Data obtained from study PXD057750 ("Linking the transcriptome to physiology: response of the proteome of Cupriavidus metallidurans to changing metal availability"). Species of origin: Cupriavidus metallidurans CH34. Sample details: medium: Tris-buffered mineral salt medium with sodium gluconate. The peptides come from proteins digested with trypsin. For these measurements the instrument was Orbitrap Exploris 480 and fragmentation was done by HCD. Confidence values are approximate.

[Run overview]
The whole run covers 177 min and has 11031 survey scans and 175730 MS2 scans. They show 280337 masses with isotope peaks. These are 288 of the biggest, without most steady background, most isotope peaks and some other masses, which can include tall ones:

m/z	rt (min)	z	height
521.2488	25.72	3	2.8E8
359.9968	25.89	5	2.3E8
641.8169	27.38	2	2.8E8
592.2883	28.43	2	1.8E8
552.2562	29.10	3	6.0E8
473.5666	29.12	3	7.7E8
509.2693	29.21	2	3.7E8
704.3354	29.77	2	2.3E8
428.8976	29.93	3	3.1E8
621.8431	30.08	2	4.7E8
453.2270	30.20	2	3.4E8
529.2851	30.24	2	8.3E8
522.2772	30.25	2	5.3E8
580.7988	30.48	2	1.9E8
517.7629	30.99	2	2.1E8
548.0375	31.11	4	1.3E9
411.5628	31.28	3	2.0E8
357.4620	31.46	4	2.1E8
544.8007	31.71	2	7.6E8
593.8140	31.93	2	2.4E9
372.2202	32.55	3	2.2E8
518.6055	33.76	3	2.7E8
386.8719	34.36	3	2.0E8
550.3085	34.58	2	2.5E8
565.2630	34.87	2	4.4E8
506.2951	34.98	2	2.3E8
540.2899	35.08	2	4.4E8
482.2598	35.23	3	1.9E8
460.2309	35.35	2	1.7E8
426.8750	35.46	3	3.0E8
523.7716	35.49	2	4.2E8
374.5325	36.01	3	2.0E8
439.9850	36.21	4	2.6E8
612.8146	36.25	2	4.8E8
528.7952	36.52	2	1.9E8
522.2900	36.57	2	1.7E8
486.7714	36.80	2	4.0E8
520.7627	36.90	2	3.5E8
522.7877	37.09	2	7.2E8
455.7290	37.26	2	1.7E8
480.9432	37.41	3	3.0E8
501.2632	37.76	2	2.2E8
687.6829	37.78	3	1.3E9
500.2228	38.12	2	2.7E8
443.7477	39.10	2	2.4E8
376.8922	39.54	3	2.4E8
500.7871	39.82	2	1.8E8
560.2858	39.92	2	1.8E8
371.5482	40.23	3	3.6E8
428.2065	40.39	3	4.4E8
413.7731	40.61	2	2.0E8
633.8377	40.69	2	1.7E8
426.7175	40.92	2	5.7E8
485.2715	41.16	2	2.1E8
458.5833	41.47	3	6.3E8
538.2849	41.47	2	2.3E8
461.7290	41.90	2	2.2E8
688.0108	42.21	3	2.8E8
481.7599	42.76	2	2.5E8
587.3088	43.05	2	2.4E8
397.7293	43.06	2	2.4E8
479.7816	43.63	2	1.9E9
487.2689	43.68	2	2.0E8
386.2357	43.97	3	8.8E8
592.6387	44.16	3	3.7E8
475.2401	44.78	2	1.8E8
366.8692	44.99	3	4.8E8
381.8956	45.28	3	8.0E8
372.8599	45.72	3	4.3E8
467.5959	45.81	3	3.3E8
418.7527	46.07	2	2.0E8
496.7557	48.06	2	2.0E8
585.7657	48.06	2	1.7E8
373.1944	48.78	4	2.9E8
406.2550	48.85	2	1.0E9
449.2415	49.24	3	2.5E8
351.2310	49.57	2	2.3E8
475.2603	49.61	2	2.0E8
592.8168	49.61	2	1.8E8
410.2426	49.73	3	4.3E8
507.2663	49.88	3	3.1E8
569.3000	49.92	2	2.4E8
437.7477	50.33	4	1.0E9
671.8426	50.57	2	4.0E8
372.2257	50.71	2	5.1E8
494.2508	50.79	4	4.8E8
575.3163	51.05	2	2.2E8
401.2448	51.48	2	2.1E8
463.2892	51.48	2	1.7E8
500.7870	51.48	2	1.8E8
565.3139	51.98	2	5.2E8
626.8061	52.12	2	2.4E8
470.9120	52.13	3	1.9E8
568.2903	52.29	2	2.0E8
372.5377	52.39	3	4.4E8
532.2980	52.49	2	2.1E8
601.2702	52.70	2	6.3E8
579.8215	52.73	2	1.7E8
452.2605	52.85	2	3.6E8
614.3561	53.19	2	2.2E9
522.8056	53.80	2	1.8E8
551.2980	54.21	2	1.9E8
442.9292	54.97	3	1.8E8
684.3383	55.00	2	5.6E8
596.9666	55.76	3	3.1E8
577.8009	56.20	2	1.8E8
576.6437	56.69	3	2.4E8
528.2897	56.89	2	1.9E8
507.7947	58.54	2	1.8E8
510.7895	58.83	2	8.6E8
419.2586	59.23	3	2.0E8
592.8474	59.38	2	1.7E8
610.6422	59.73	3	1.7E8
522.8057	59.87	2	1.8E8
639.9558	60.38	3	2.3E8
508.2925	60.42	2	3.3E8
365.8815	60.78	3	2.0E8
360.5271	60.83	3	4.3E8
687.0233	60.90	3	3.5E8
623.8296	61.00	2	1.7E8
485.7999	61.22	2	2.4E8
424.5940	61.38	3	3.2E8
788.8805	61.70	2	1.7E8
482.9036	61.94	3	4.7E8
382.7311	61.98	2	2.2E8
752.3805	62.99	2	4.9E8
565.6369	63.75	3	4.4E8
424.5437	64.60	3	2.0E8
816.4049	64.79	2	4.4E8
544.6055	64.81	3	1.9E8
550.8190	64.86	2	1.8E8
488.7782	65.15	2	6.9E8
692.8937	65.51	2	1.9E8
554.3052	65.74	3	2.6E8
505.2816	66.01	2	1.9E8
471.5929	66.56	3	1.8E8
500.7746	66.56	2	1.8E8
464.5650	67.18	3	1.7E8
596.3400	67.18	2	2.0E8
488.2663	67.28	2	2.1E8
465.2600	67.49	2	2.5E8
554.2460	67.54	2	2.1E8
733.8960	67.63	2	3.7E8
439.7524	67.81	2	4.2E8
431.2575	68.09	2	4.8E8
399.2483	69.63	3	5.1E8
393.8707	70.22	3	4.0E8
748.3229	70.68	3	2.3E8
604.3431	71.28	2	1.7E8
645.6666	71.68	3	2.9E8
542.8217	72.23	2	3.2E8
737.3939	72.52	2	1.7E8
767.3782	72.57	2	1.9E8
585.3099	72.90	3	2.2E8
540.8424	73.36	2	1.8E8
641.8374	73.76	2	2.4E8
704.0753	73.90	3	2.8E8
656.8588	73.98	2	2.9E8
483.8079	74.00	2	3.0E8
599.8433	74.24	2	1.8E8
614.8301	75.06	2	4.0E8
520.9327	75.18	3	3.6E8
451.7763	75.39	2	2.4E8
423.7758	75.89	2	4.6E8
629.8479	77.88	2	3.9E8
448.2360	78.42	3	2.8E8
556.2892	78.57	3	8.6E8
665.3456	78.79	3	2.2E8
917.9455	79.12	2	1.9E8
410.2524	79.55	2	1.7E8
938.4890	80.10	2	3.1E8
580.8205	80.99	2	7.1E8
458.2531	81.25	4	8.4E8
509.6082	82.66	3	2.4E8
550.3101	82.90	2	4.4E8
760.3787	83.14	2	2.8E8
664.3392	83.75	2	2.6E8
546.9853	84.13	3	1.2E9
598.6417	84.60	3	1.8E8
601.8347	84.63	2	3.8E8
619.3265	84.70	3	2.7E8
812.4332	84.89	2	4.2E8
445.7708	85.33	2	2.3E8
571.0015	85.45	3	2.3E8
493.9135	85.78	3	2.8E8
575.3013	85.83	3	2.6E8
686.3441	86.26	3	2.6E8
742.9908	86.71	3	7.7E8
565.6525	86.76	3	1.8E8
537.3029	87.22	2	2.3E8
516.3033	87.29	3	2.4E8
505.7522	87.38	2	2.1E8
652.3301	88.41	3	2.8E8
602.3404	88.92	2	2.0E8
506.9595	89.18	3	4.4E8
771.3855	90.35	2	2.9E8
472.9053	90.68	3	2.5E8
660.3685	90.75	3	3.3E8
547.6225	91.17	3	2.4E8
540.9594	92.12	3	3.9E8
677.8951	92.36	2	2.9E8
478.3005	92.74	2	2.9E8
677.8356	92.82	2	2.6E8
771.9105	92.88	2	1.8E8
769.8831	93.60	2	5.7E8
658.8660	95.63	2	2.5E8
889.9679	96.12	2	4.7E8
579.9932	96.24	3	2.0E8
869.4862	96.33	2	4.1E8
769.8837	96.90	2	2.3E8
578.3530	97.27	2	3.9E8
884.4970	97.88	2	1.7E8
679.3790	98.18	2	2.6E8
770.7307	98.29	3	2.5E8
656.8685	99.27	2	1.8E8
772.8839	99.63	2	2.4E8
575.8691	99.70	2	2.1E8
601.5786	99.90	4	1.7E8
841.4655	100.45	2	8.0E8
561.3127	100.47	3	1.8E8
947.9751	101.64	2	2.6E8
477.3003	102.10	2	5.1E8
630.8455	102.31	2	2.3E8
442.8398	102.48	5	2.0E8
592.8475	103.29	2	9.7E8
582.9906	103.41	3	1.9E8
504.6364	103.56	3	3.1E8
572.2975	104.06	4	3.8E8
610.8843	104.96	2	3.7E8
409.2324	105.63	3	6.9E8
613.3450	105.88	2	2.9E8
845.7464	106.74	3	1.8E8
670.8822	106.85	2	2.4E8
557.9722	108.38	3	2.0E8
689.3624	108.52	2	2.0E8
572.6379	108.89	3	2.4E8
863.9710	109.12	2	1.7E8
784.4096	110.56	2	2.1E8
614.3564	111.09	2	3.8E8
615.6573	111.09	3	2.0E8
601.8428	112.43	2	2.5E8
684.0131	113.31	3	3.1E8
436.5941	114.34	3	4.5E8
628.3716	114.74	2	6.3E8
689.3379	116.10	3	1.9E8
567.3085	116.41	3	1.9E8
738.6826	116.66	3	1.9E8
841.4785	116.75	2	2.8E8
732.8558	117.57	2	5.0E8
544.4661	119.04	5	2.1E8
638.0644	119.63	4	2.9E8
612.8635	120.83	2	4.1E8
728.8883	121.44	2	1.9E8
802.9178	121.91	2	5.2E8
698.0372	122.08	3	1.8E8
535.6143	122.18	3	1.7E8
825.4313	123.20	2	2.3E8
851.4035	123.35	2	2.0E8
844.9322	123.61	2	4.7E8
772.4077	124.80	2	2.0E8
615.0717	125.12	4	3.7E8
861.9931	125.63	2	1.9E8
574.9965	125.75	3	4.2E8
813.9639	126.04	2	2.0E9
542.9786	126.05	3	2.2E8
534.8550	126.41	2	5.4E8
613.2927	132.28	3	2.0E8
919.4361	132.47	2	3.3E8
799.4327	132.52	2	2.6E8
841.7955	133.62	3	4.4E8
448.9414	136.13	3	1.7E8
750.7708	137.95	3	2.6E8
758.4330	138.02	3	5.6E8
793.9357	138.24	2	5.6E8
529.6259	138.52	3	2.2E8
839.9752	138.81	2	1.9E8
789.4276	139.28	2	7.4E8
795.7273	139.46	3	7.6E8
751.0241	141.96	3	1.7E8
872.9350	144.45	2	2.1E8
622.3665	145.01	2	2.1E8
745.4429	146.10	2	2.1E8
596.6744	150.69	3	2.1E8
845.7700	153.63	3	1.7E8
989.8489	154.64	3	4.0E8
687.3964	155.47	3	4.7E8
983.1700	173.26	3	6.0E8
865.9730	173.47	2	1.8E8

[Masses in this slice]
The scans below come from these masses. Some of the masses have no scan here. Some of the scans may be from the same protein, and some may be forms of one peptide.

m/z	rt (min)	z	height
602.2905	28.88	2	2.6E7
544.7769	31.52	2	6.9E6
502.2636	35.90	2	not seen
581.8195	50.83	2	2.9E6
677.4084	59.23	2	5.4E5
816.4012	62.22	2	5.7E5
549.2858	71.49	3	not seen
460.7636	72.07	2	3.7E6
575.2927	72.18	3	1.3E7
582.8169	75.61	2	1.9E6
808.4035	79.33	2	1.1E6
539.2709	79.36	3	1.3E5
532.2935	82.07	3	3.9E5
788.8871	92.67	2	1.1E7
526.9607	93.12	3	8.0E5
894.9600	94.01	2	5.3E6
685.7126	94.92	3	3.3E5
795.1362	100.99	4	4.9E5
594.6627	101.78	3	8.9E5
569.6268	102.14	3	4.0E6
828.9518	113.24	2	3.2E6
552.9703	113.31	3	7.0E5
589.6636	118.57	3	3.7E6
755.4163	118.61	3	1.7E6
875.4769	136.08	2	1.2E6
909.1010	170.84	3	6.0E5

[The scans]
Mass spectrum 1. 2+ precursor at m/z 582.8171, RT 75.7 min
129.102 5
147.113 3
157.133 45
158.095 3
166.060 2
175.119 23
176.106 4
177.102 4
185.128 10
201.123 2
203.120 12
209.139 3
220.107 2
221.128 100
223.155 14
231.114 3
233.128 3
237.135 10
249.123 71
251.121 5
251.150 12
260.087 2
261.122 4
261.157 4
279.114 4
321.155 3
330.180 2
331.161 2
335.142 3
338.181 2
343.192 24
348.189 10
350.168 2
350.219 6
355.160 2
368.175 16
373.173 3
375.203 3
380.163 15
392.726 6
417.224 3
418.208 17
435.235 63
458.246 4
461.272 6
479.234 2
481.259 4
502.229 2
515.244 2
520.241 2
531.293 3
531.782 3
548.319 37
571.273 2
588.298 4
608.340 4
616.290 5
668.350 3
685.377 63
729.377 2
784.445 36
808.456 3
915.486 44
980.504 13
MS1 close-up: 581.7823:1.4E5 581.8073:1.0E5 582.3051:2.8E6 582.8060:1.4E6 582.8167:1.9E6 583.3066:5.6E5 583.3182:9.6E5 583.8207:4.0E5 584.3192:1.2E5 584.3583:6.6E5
Candidates, best first:
1. AIGDSLFISNK - fairly high
Source protein: Two component transcriptional regulator, LuxR family (Receiver domain) (BvgA-like) (bvgA, Q1LBA3)
Assigned peaks:
157.13 a2
980.50 y9
348.19 y3
185.13 b2
461.27 y4
129.10 y1-H2O
608.34 y5
261.16 y2
808.46 y7
147.11 y1
330.18 y3-H2O
331.16 y3-NH3

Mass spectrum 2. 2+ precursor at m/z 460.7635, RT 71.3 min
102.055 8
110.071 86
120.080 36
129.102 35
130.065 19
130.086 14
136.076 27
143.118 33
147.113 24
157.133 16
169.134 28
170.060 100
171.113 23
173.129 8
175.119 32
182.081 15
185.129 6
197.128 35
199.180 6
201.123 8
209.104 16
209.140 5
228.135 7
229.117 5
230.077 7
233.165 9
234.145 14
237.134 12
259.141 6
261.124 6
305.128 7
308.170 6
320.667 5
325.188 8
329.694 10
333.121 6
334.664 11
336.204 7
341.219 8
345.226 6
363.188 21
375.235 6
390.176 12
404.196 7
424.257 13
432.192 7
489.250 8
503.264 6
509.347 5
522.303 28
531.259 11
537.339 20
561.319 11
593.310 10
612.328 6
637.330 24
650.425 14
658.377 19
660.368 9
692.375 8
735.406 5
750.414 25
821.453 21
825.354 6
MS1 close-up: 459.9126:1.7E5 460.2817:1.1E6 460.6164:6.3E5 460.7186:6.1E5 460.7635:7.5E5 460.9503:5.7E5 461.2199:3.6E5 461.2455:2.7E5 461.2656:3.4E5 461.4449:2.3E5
Candidates, best first:
1. VALDFVTR - high
Source protein: ABC-type transporter, periplasmic component: HAAT family (Rmet_2820, Q1LJI3)
Assigned peaks:
120.08 immonium F
143.12 a2
175.12 y1
522.30 y4
750.41 y6
637.33 y5
171.11 b2
821.45 y7
375.24 y3
259.14 y2-NH3

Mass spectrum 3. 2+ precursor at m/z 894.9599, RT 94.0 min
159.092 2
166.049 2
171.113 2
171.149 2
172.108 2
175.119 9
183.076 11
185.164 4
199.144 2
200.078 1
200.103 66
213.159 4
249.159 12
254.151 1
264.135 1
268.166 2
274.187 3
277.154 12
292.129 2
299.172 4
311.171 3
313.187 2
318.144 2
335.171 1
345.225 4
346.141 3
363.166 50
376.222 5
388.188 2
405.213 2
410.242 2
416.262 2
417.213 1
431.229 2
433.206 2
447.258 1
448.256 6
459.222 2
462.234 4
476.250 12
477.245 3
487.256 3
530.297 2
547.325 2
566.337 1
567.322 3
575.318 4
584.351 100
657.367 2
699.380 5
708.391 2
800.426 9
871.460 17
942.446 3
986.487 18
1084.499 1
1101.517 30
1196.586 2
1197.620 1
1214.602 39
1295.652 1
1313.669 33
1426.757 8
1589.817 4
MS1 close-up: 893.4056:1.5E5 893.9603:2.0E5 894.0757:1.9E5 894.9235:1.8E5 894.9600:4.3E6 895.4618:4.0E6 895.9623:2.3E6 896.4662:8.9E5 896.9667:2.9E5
Candidates, best first:
1. AQYIVLDDATDPAAAVR - high
Source protein: ABC-type transporter, periplasmic component: HAAT family (Rmet_2820, Q1LJI3)
Assigned peaks:
584.35 y6
200.10 b2
363.17 b3
1214.60 y12
1313.67 y13
1101.52 y11
986.49 y10
871.46 y9
277.15 int. YI
476.25 b4
249.16 int. YI-CO
183.08 b2-NH3
800.43 y8
175.12 y1
1426.76 y14
448.26 a4
699.38 y7
376.22 int. YIV
1589.82 y15
575.32 b5
345.23 y3
213.16 int. IV
185.16 int. IV-CO
567.32 y6-NH3
346.14 b3-NH3
274.19 y2
311.17 int. PAAA
405.21 int. QYI
1196.59 y12-H2O
292.13 int. QY
416.26 y4
172.11 a2
313.19 int. AAAV
547.33 a5
171.11 int. AV
459.22 b4-NH3
410.24 int. PAAAV
264.14 int. QY-CO
1295.65 y13-H2O
1084.50 y11-NH3
335.17 a3

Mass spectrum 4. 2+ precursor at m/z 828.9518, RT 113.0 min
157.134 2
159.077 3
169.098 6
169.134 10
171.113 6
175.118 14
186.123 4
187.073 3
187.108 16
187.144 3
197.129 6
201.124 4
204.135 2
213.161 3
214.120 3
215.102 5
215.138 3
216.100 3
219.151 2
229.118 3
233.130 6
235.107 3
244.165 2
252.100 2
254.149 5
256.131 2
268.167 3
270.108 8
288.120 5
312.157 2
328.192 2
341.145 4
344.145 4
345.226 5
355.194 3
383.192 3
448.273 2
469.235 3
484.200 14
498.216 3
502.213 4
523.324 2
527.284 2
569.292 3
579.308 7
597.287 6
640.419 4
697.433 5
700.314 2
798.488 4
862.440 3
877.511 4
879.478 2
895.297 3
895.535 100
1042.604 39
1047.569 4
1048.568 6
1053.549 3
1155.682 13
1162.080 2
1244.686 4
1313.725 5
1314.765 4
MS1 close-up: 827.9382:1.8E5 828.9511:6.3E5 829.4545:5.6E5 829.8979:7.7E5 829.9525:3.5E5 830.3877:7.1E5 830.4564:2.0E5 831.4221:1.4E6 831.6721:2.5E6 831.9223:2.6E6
Candidates, best first:
1. DVEGTLFPTGPVVVAR - high
Source protein: ABC-type transporter, periplasmic component: HAAT family (Rmet_2820, Q1LJI3)
Assigned peaks:
895.54 y9
1042.60 y10
187.11 a2
175.12 y1
484.20 b5-H2O
1155.68 y11
169.13 int. PV-CO
270.11 int. EGT-H2O
597.29 b6-H2O
197.13 int. PV
171.11 int. VA
697.43 y7
215.10 b2
288.12 int. EGT
345.23 y3
254.15 int. GPV
344.15 b3
201.12 int. VE-CO
502.21 b5
877.51 y9-H2O
640.42 y6
798.49 y8
355.19 int. TGPV
229.12 int. VE
187.14 int. TL-CO
187.07 int. EG
159.08 int. GT
215.14 int. TL
256.13 int. PTG
448.27 y9 2+
328.19 y3-NH3

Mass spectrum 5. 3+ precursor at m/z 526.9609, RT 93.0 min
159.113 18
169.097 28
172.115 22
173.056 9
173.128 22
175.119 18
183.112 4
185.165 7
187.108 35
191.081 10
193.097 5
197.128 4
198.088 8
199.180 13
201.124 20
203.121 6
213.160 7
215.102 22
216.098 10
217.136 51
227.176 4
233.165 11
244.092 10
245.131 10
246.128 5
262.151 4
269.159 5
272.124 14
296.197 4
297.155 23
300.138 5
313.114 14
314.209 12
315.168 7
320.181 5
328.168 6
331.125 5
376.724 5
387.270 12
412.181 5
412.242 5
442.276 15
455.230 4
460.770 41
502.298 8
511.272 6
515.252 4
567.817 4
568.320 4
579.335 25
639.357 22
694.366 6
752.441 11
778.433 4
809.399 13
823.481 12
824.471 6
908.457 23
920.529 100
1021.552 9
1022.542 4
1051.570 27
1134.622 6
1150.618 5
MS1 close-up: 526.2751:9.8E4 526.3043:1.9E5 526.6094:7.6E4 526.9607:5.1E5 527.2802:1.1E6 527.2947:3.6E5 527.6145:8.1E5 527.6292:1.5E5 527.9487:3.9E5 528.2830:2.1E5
Candidates, best first:
1. MITVLIVDDHPAVR - high
Source protein: Two component transcriptional regulator, LuxR family (Receiver domain) (BvgA-like) (bvgA, Q1LBA3)
Assigned peaks:
217.14 a2
579.34 y5
908.46 y8
175.12 y1
442.28 y4
809.40 y7
314.21 int. ITV
245.13 b2
1021.55 y9
328.17 b3-H2O
694.37 y6
1134.62 y10
511.27 y9 2+
568.32 y10 2+ isotope
567.82 y10 2+
296.20 int. ITV-H2O
Another precursor seems to contribute: VDGASVMPAIHDVLR (3+), giving b2 215.10, b3 272.12, y3 387.27, y4 502.30, y5 639.36, y6 752.44, y7 823.48, y8 920.53, y9 1051.57

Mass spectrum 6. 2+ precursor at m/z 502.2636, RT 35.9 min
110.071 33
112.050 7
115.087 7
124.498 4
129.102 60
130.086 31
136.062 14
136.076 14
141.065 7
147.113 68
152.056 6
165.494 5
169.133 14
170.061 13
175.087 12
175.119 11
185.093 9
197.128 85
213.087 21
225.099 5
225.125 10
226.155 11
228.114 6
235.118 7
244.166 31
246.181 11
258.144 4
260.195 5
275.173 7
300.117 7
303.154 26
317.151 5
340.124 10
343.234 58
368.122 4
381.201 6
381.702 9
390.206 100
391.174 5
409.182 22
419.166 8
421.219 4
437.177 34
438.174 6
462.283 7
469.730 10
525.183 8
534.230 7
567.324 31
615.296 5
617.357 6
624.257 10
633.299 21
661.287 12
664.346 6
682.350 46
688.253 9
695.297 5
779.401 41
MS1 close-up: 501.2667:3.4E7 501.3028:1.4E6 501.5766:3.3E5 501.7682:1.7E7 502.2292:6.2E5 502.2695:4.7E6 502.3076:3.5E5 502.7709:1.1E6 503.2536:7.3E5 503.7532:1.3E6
Candidates, best first:
1. [Gln->pyro-Glu]-QLPDSHPVK - high
Source protein: ABC-type transporter, periplasmic component: HAAT family (Rmet_2820, Q1LJI3)
Assigned peaks:
390.21 y7 2+
197.13 a2
147.11 y1
129.10 y1-H2O
343.23 y3
682.35 y6
779.40 y7
437.18 int. PDSH
110.07 immonium H
567.32 y5
130.09 y1-NH3
213.09 int. PD
633.30 a6
661.29 b6
246.18 y2
340.12 int. DSH
225.13 b2
185.09 int. PD-CO
534.23 int. PDSHP
300.12 int. PDS
462.28 y4-H2O
235.12 int. HP
381.20 y7-H2O 2+
664.35 y6-H2O
225.10 int. SH
421.22 int. SHPV

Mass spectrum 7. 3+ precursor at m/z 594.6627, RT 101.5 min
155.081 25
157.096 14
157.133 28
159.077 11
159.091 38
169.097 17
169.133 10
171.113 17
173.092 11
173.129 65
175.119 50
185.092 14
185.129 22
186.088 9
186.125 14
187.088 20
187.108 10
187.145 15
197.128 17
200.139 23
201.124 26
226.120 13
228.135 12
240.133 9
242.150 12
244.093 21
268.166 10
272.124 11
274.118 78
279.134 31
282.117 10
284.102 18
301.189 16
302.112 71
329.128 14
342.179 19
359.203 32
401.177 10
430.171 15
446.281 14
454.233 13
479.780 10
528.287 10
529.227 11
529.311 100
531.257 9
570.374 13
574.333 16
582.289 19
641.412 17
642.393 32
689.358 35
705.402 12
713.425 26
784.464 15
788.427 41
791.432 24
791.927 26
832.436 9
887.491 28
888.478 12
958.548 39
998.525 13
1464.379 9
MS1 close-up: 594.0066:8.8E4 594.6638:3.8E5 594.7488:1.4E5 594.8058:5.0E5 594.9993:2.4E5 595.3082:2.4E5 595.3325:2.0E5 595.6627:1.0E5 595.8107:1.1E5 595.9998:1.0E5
Candidates, best first:
1. VGVDLSTTGPAAAIGIPSR - fairly high
Source protein: ABC-type transporter, periplasmic component: HAAT family (Rmet_2820, Q1LJI3)
Assigned peaks:
529.31 y5
175.12 y1
359.20 y3
642.39 y6
713.43 y7
342.18 y3-NH3
784.46 y8
157.10 b2
998.53 b11
226.12 int. GPA
242.15 int. AIG
228.14 y4-NH3 2+
272.12 int. GVD
268.17 int. GIP
240.13 int. PAA

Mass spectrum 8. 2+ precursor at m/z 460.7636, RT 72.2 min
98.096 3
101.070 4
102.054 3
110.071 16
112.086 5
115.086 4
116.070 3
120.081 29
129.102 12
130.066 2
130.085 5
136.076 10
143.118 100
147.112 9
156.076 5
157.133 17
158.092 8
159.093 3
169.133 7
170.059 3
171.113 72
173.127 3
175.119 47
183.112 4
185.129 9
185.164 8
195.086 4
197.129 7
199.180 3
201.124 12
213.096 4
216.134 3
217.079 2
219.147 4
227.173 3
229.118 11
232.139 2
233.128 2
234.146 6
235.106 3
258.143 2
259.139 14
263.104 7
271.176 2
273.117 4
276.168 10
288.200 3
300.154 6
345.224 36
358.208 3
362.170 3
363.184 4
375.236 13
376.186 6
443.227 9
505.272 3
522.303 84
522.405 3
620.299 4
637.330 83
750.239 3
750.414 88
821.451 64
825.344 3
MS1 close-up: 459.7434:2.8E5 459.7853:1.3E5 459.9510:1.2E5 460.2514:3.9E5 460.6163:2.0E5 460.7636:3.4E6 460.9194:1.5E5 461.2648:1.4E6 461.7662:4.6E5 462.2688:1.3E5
Same precursor as scan 2. The peaks in common include that scan's b2, y1, y3, y4, y5, y6 and y7.
Candidates, best first:
1. VALDFVTR - high
Source protein: ABC-type transporter, periplasmic component: HAAT family (Rmet_2820, Q1LJI3)
Assigned peaks:
143.12 a2
750.41 y6
522.30 y4
637.33 y5
171.11 b2
821.45 y7
175.12 y1
120.08 immonium F
157.13 int. AL-CO
259.14 y2-NH3
375.24 y3
201.12 int. VT
229.12 int. LD
276.17 y2
185.13 int. AL
158.09 y1-NH3
263.10 int. DF
300.15 int. ALD
376.19 int. LDF
112.09 immonium R-NH3
183.11 int. VT-H2O
620.30 y5-NH3
358.21 y3-NH3
362.17 int. DFV
173.13 int. VT-CO
235.11 int. DF-CO
505.27 y4-NH3

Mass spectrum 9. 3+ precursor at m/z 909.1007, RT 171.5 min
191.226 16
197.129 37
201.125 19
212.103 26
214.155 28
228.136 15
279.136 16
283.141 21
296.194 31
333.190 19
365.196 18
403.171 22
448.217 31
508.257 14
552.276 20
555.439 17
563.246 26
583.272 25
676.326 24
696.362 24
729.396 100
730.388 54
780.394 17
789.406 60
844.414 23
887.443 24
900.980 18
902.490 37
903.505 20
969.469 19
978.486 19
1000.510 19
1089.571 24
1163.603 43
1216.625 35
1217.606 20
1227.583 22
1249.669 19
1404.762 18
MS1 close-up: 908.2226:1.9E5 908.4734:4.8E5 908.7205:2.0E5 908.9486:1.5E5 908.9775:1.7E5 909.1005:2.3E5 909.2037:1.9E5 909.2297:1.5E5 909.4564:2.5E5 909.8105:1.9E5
Candidates, best first:
1. YGPDTVTQFAGDAWGAWLLLDDASR - fairly high
Source protein: ABC-type transporter, periplasmic component: HAAT family (Rmet_2820, Q1LJI3)
Assigned peaks:
789.41 y7
902.49 y8
1216.63 y11
448.22 y4
563.25 y5
676.33 y6
333.19 y3

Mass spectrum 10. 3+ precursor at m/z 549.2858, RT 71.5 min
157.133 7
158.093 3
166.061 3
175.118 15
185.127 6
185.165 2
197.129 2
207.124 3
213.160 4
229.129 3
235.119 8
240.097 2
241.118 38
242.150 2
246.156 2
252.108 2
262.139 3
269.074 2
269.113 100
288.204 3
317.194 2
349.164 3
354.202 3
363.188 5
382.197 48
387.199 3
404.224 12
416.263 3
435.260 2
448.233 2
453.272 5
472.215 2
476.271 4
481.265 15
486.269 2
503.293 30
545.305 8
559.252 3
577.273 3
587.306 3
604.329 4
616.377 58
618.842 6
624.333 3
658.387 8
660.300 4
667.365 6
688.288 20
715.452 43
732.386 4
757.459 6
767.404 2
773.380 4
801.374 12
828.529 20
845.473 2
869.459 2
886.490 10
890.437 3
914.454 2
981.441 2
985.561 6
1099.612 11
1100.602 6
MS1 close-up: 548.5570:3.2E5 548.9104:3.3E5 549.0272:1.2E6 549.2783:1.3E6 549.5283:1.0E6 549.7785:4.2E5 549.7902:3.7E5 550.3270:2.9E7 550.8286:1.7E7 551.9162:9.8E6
Candidates, best first:
1. AREDSELLQQLTDK - fairly high
Source protein: Two component transcriptional regulator, LuxR family (Receiver domain) (BvgA-like) (bvgA, Q1LBA3)
Assigned peaks:
688.29 b6
801.37 b7
363.19 y3
604.33 y5
773.38 a7
732.39 y6
476.27 y4
559.25 b5
587.31 y5-NH3
262.14 y2
577.27 b10-NH3 2+
845.47 y7
914.45 b8
472.22 b4

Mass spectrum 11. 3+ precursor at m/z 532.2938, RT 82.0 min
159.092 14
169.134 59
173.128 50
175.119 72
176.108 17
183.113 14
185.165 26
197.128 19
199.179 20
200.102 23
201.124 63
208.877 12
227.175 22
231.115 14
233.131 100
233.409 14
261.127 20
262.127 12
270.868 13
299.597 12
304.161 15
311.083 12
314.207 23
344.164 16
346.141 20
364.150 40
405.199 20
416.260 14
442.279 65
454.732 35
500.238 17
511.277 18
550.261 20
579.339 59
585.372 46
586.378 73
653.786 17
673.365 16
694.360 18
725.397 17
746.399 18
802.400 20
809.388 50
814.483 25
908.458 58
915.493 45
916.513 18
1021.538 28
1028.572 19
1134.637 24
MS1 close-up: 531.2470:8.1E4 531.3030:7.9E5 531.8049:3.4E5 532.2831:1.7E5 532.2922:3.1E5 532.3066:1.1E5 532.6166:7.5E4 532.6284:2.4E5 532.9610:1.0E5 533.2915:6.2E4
Against scan 5, the neutral mass is about 16.00 Da heavier. Shared peaks include scan 5's y4, y5, y6, y7, y8, y9, y9 2+ and y10. Shifted by that mass: scan 5's b2 to 261.13.
Candidates, best first:
1. M[Oxidation]ITVLIVDDHPAVR - high
Source protein: Two component transcriptional regulator, LuxR family (Receiver domain) (BvgA-like) (bvgA, Q1LBA3)
Assigned peaks:
233.13 a2
175.12 y1
442.28 y4
579.34 y5
908.46 y8
809.39 y7
454.73 y8 2+
1021.54 y9
1134.64 y10
314.21 int. ITV
261.13 b2
405.20 y7 2+
197.13 b2-CH4SO
511.28 y9 2+
694.36 y6
344.16 b3-H2O
Another precursor seems to contribute: AQVMHIIEQEIQR (3+), giving b2 200.10, y3 416.26, y5 673.37, y7 915.49, y8 1028.57

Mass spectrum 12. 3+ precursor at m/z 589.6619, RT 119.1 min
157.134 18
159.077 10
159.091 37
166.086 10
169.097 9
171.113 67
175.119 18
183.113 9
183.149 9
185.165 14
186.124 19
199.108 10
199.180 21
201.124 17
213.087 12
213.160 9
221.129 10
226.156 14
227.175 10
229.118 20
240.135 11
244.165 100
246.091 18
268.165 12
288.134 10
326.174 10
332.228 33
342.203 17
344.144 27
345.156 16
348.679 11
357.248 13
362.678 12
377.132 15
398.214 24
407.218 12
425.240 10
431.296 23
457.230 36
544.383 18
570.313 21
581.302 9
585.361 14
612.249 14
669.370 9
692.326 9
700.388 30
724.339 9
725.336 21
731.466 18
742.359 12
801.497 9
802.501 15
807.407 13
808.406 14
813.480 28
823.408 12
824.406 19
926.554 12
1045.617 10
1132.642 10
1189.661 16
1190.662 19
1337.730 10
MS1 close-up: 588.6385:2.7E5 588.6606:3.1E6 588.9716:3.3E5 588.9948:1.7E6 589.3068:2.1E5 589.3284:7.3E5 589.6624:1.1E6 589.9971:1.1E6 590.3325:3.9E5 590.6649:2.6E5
Candidates, best first:
1. QC[Carbamidomethyl]KPDLVILDLDIPK - high
Source protein: Two component transcriptional regulator, LuxR family (Receiver domain) (BvgA-like) (bvgA, Q1LBA3)
Assigned peaks:
244.17 y2
457.23 int. LDLD
700.39 y6
813.48 y7
344.14 int. DLD
725.34 b6-NH3
824.41 b7-NH3
342.20 int. ILD
612.25 b5-NH3
585.36 y5
226.16 y2-H2O
357.25 y3
926.55 y8
362.68 b6-H2O 2+
742.36 b6
823.41 b7-H2O
425.24 int. PDLV
326.17 int. PDL
724.34 b6-H2O

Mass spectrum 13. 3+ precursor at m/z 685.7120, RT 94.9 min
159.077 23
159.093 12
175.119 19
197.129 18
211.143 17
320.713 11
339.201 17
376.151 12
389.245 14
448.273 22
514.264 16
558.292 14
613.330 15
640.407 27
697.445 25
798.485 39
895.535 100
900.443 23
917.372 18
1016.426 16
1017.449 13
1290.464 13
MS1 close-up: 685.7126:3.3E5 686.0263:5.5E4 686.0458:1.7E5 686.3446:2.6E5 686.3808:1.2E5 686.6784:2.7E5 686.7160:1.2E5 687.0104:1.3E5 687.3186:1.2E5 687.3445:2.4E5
Candidates, best first:
1. [Carbamidomethyl]-VGGKDVEGTLFPTGPVVVAR - very low
2. VGGK[Carbamidomethyl]DVEGTLFPTGPVVVAR - very low
Same sequence; the site is what is uncertain.
Source protein: ABC-type transporter, periplasmic component: HAAT family (Rmet_2820, Q1LJI3), if the peptide is right
Assigned peaks (best match):
895.54 y9
798.49 y8
640.41 y6
697.45 y7
159.08 int. GT
900.44 b9
448.27 y9 2+
175.12 y1
197.13 int. PV
514.26 b5
613.33 b6
320.71 y6 2+

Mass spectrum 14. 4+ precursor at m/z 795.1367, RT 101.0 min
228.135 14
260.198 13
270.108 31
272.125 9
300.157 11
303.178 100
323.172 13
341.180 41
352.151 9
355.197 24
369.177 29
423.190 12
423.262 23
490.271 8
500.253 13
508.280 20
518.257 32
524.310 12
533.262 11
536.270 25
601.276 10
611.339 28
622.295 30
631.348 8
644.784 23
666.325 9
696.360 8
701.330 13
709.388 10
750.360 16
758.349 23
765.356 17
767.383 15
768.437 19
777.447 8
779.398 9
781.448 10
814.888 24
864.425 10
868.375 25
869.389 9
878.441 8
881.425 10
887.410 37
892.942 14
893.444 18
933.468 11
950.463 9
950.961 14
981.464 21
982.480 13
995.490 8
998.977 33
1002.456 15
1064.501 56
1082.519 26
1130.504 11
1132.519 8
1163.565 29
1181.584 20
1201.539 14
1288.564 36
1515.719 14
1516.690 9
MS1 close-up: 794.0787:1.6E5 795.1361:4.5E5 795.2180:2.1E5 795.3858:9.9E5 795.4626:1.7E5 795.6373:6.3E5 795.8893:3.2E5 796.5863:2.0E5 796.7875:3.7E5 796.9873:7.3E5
Candidates, best first:
1. DAIESTHNLTVPN[Deamidated]GVLNLSAQDHQGFDQR - fairly high
Source protein: ABC-type transporter, periplasmic component: HAAT family (Rmet_2820, Q1LJI3)
Assigned peaks:
303.18 y2
1064.50 b10-H2O
887.41 y7
1288.56 y11
998.98 y18 2+
270.11 int. PN[Deamidated]G
622.30 y5
369.18 int. VPN[Deamidated]G
1163.57 b11-H2O
1082.52 b10
868.38 b8
814.89 y14 2+
758.35 y13 2+
644.78 y11 2+
981.46 b9
1181.58 b11
893.44 y16 2+ isotope
750.36 y6
1002.46 y8
950.96 y17 2+ isotope
1515.72 y13
1201.54 y10
892.94 y16 2+
228.14 int. NL
701.33 y12 2+
300.16 b3
1130.50 y9
601.28 y10 2+
864.43 y15 2+
666.33 y18 3+
869.39 y7-H2O
272.13 int. N[Deamidated]GV
950.46 y17 2+

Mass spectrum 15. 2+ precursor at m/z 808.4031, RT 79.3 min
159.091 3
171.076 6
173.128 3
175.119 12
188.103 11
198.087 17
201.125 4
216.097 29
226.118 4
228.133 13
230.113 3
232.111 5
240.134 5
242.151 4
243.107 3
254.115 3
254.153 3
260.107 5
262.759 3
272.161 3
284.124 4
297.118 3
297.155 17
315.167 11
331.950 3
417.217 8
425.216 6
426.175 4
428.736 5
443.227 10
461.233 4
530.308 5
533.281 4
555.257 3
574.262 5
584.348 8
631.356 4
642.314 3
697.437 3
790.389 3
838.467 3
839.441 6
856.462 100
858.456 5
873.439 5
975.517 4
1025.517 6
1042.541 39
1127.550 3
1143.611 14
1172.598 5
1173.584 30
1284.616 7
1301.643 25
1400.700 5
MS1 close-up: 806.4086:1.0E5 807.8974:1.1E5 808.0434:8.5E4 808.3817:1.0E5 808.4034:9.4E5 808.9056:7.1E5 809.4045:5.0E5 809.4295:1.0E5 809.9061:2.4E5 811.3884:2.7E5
Candidates, best first:
1. NTVQMWPQTLGGQR - high
Source protein: ABC-type transporter, periplasmic component: HAAT family (Rmet_2820, Q1LJI3)
Assigned peaks:
856.46 y8
1042.54 y9
1173.58 y10
216.10 b2
1301.64 y11
198.09 b2-H2O
297.16 b3-H2O
228.13 int. VQ
175.12 y1
315.17 b3
188.10 a2
443.23 b4
417.22 y4
1284.62 y11-NH3
1025.52 y9-NH3
839.44 y8-NH3
425.22 b4-H2O
232.11 int. QM-CO
1400.70 y12
428.74 y8 2+
530.31 y5
574.26 b5
260.11 int. QM
226.12 int. PQ
631.36 y6
201.13 int. TV
243.11 int. GGQ
159.09 immonium W
230.11 int. QT
173.13 int. TV-CO
642.31 y11-H2O 2+
272.16 int. TLG

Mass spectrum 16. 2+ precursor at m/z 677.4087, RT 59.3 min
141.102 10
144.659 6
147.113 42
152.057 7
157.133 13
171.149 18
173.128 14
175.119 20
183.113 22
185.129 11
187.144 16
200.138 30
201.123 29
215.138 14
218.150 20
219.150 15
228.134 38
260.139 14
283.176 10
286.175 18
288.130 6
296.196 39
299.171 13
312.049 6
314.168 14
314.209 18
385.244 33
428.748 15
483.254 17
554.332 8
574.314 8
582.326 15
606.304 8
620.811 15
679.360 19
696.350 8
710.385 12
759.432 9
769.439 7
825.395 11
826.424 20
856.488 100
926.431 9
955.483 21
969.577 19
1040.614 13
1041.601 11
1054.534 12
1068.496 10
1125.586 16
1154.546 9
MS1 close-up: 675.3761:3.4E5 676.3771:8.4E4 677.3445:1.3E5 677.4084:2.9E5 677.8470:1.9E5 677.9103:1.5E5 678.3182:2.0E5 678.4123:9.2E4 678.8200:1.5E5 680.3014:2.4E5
Candidates, best first: no peptide assigned

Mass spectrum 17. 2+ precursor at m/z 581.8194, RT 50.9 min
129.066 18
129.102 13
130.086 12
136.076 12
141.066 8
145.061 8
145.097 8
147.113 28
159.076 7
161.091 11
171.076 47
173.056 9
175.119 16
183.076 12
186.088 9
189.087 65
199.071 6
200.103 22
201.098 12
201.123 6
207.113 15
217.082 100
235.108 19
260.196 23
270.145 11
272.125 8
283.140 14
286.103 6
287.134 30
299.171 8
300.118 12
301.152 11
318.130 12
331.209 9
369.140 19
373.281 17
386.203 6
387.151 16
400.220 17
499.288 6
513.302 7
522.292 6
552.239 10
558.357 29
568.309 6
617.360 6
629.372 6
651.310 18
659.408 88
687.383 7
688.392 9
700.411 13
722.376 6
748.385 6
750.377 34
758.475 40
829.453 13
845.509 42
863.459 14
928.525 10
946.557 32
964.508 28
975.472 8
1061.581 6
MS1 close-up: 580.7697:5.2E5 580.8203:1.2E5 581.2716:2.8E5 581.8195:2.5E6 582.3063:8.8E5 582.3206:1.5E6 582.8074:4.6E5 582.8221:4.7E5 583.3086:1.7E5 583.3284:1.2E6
Candidates, best first:
1. TDTSVTGQILK - high
Source protein: ABC-type transporter, periplasmic component: HAAT family (Rmet_2820, Q1LJI3)
Assigned peaks:
217.08 b2
659.41 y6
189.09 a2
845.51 y8
758.48 y7
946.56 y9
287.13 int. TGQ
558.36 y5
147.11 y1
260.20 y2
400.22 int. TGQI
373.28 y3
387.15 b4-H2O
129.10 y1-H2O
130.09 y1-NH3
300.12 b3-H2O
318.13 b3
186.09 int. GQ
141.07 int. TG-H2O
299.17 int. GQI
159.08 int. TG
201.12 int. VT
1061.58 y10
386.20 int. VTGQ
199.07 b2-H2O
522.29 y10-H2O 2+

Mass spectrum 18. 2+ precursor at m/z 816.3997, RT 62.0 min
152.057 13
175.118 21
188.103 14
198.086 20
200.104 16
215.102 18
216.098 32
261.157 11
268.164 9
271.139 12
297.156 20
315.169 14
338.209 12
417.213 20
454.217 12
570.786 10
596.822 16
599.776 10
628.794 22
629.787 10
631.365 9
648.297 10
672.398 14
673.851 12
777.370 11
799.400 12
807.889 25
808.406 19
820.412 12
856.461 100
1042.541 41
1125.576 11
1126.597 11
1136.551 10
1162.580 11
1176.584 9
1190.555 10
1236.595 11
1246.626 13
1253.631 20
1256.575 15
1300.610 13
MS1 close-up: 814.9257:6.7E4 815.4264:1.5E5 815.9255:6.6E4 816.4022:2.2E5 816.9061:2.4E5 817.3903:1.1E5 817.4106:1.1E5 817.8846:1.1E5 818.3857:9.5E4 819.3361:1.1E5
Relative to scan 15, this peptide measures about 15.99 Da heavier. Shared peaks include that scan's b2, b3, y1, y8 and y9.
Candidates, best first:
1. NTVQM[Oxidation]WPQTLGGQR - fairly high
Source protein: ABC-type transporter, periplasmic component: HAAT family (Rmet_2820, Q1LJI3)
Assigned peaks:
856.46 y8
1042.54 y9
216.10 b2
807.89 parent-NH3 2+
175.12 y1
1253.63 y11-CH4SO
198.09 b2-H2O
297.16 b3-H2O
315.17 b3
188.10 a2
1300.61 y11-NH3
1125.58 y10-CH4SO

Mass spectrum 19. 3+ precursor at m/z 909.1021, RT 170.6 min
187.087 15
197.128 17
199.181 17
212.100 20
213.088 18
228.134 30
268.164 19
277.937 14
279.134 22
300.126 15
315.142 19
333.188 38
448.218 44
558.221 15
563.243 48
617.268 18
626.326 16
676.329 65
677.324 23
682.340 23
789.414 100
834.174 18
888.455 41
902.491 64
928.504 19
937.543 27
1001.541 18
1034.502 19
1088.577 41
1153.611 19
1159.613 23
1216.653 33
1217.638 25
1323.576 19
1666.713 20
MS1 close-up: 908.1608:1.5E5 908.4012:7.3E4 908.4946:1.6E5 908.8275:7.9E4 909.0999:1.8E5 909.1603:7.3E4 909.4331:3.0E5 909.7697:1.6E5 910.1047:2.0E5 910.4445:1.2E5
The same precursor as scan 9. The peaks in common include scan 9's y3, y4, y5, y6, y7 and y8.
Candidates, best first:
1. YGPDTVTQFAGDAWGAWLLLDDASR - fairly high
Source protein: ABC-type transporter, periplasmic component: HAAT family (Rmet_2820, Q1LJI3)
Assigned peaks:
789.41 y7
676.33 y6
902.49 y8
563.24 y5
448.22 y4
1088.58 y9
333.19 y3
1216.65 y11
1159.61 y10
1323.58 b13
213.09 int. PD

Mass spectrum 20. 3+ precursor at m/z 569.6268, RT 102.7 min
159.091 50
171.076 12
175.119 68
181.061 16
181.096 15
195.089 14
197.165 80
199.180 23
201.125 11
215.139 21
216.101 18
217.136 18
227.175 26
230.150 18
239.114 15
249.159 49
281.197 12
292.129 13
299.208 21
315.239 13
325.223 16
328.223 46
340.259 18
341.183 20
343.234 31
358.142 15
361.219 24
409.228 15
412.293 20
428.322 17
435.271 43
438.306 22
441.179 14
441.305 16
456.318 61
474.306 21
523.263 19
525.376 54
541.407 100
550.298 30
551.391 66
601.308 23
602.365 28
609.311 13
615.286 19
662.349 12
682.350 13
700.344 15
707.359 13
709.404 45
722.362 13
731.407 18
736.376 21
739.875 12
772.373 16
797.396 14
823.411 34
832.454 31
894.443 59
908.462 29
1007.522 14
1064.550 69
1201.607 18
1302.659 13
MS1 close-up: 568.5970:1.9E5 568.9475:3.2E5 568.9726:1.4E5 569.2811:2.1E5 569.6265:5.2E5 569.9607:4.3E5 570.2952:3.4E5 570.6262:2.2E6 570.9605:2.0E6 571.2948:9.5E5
Candidates, best first:
1. IYQTHGIASWDFLR - high
Source protein: ABC-type transporter, periplasmic component: HAAT family (Rmet_2820, Q1LJI3)
Assigned peaks:
1064.55 y9
175.12 y1
894.44 y7
159.09 immonium W
249.16 a2
435.27 y3
823.41 y6
550.30 y4
601.31 y10 2+
736.38 y5
1201.61 y10
700.34 b6
797.40 y13 2+
1007.52 y8
1302.66 y11

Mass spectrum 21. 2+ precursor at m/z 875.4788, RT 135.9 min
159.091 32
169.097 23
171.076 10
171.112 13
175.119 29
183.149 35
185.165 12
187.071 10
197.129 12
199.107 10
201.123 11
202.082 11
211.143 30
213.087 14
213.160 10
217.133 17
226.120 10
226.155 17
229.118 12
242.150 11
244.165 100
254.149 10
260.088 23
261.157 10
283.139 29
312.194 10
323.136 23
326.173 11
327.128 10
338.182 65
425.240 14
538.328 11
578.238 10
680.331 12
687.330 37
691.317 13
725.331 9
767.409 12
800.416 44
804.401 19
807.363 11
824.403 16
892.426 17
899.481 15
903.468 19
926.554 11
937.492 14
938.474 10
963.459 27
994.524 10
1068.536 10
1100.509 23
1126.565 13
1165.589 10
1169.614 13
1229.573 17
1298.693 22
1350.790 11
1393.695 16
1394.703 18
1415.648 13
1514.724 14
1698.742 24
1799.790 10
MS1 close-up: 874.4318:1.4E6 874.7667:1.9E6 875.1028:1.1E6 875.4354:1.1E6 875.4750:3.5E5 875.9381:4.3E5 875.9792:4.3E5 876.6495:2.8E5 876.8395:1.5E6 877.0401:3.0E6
Relative to scan 12, this peptide measures about 17.02 Da lighter. The peaks in common include scan 12's y2 and y8. Shifted by that mass: that scan's b6 to 725.33.
Candidates, best first:
1. [Gln->pyro-Glu]-QC[Carbamidomethyl]KPDLVILDLDIPK - high
Source protein: Two component transcriptional regulator, LuxR family (Receiver domain) (BvgA-like) (bvgA, Q1LBA3)
Assigned peaks:
244.17 y2
1394.70 b12 isotope
226.16 y2-H2O
824.40 b7
1393.70 b12
937.49 b8
926.55 y8
1350.79 y12
807.36 b7-NH3
1165.59 b10
725.33 b6

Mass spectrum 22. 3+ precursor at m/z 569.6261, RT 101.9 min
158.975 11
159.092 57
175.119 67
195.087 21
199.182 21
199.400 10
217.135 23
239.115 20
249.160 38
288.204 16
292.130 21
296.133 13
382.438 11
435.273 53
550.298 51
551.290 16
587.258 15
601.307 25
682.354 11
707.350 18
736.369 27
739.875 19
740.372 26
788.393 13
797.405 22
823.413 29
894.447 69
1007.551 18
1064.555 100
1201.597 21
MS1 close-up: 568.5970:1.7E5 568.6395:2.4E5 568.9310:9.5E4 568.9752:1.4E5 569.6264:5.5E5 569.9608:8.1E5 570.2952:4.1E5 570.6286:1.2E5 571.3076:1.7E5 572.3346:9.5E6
Same precursor as scan 20. Shared peaks include that scan's y4, y5, y6, y7, y9, y10, y10 2+ and y13 2+.
Candidates, best first:
1. IYQTHGIASWDFLR - high
Source protein: ABC-type transporter, periplasmic component: HAAT family (Rmet_2820, Q1LJI3)
Assigned peaks:
1064.56 y9
894.45 y7
175.12 y1
159.09 immonium W
435.27 y3
550.30 y4
249.16 a2
823.41 y6
736.37 y5
601.31 y10 2+
797.41 y13 2+
292.13 int. YQ
1201.60 y10
195.09 int. HG
239.12 int. TH
707.35 y12-NH3 2+
288.20 y2
788.39 y13-H2O 2+

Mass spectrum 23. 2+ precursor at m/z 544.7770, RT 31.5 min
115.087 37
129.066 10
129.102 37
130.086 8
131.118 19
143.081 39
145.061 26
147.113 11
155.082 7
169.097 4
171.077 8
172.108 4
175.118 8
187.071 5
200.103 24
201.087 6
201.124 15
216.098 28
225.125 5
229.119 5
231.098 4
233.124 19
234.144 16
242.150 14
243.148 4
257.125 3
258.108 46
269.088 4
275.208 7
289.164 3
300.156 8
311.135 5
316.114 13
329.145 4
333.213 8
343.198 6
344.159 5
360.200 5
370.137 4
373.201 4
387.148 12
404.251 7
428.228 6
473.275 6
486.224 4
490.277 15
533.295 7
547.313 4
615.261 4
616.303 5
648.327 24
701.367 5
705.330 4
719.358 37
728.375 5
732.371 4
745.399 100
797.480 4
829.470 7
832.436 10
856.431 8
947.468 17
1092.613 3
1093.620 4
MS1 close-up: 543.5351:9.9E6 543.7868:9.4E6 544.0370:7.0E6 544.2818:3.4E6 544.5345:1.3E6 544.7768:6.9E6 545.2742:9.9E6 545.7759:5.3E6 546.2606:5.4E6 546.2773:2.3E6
Candidates, best first:
1. SGAQPGTPAFR - medium
Source protein: ABC-type transporter, periplasmic component: HAAT family (Rmet_2820, Q1LJI3), if the peptide is right
Assigned peaks:
745.40 y7
216.10 b3
145.06 b2
490.28 y4
175.12 y1
856.43 y8-NH3
428.23 y8-H2O 2+
728.38 y7-NH3
344.16 b4
373.20 y7 2+
257.13 int. GAQ

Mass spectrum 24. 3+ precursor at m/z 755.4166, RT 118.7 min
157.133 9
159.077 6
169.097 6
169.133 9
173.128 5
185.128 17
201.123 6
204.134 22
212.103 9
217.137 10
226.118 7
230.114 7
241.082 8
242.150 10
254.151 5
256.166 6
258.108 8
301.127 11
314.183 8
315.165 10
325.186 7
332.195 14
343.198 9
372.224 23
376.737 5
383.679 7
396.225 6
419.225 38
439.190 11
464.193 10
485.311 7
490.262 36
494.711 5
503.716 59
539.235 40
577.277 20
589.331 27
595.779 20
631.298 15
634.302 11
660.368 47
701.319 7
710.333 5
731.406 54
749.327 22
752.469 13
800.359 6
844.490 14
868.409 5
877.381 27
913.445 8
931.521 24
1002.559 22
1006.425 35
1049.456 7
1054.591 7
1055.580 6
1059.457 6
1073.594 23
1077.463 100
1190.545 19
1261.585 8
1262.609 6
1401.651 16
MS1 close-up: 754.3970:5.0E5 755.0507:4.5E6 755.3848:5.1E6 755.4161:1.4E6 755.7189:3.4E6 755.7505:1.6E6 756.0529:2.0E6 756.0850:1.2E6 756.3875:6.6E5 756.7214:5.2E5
Candidates, best first:
1. LMSANPDAILIAGSGTPAVLPQK - fairly high
Source protein: ABC-type transporter, periplasmic component: HAAT family (Rmet_2820, Q1LJI3)
Assigned peaks:
931.52 y19 2+
372.22 y3
752.47 y7
217.14 a2
913.45 b9
485.31 y4
1054.59 y11
800.36 b8
376.74 y7 2+
Another precursor seems to contribute: HYYLGDQEAIAASLAAVASQGK (3+), giving y2 204.13, b2 301.13, y3 332.20, y4 419.23, b3 464.19, y5 490.26, b4 577.28, y6 589.33, b5 634.30, y7 660.37, y8 731.41, b6 749.33, y9 844.49, b7 877.38, y11 1002.56, b8 1006.43, y12 1073.59, b9 1077.46, b10 1190.55, b11 1261.59

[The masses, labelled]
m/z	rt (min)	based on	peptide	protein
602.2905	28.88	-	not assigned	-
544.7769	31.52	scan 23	SGAQPGTPAFR (uncertain)	ABC-type transporter, periplasmic component: HAAT family (Q1LJI3), if the peptide is right
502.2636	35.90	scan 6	[Gln->pyro-Glu]-QLPDSHPVK	ABC-type transporter, periplasmic component: HAAT family (Q1LJI3)
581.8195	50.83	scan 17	TDTSVTGQILK	ABC-type transporter, periplasmic component: HAAT family (Q1LJI3)
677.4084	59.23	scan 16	not assigned	-
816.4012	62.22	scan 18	NTVQM[Oxidation]WPQTLGGQR	ABC-type transporter, periplasmic component: HAAT family (Q1LJI3)
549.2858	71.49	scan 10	AREDSELLQQLTDK	bvgA
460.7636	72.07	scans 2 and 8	VALDFVTR	ABC-type transporter, periplasmic component: HAAT family (Q1LJI3)
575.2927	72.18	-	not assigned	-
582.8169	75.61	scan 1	AIGDSLFISNK	bvgA
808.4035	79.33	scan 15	NTVQMWPQTLGGQR	ABC-type transporter, periplasmic component: HAAT family (Q1LJI3)
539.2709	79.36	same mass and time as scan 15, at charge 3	NTVQMWPQTLGGQR	ABC-type transporter, periplasmic component: HAAT family (Q1LJI3)
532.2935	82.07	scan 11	M[Oxidation]ITVLIVDDHPAVR	bvgA
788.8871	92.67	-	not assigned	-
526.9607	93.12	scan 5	MITVLIVDDHPAVR	bvgA
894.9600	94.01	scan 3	AQYIVLDDATDPAAAVR	ABC-type transporter, periplasmic component: HAAT family (Q1LJI3)
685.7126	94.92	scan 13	[Carbamidomethyl]-VGGKDVEGTLFPTGPVVVAR (only a guess)	ABC-type transporter, periplasmic component: HAAT family (Q1LJI3), if the peptide is right
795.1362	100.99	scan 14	DAIESTHNLTVPN[Deamidated]GVLNLSAQDHQGFDQR	ABC-type transporter, periplasmic component: HAAT family (Q1LJI3)
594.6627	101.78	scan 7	VGVDLSTTGPAAAIGIPSR	ABC-type transporter, periplasmic component: HAAT family (Q1LJI3)
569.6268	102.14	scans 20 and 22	IYQTHGIASWDFLR	ABC-type transporter, periplasmic component: HAAT family (Q1LJI3)
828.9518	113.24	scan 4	DVEGTLFPTGPVVVAR	ABC-type transporter, periplasmic component: HAAT family (Q1LJI3)
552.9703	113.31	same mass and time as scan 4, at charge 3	DVEGTLFPTGPVVVAR	ABC-type transporter, periplasmic component: HAAT family (Q1LJI3)
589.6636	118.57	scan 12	QC[Carbamidomethyl]KPDLVILDLDIPK	bvgA
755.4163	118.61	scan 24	LMSANPDAILIAGSGTPAVLPQK	ABC-type transporter, periplasmic component: HAAT family (Q1LJI3)
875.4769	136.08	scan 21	[Gln->pyro-Glu]-QC[Carbamidomethyl]KPDLVILDLDIPK	bvgA
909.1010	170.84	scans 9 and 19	YGPDTVTQFAGDAWGAWLLLDDASR	ABC-type transporter, periplasmic component: HAAT family (Q1LJI3)

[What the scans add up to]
- Scans 1, 5, 10, 11, 12 and 21: 4 peptides of Two component transcriptional regulator, LuxR family (Receiver domain) (BvgA-like) (bvgA, Q1LBA3). These scans cover residues 1-14, 45-59, 139-152 and 168-178 of its 210 residues.
- Scans 2, 3, 4, 6, 7, 8, 9, 14, 15, 17, 18, 19, 20, 22 and 24: 11 peptides of ABC-type transporter, periplasmic component: HAAT family (Rmet_2820, Q1LJI3). These scans cover residues 29-78, 199-232, 243-256, 261-285, 287-294, 299-323 and 343-371 of its 389 residues. Scans 13 and 23 may belong here too.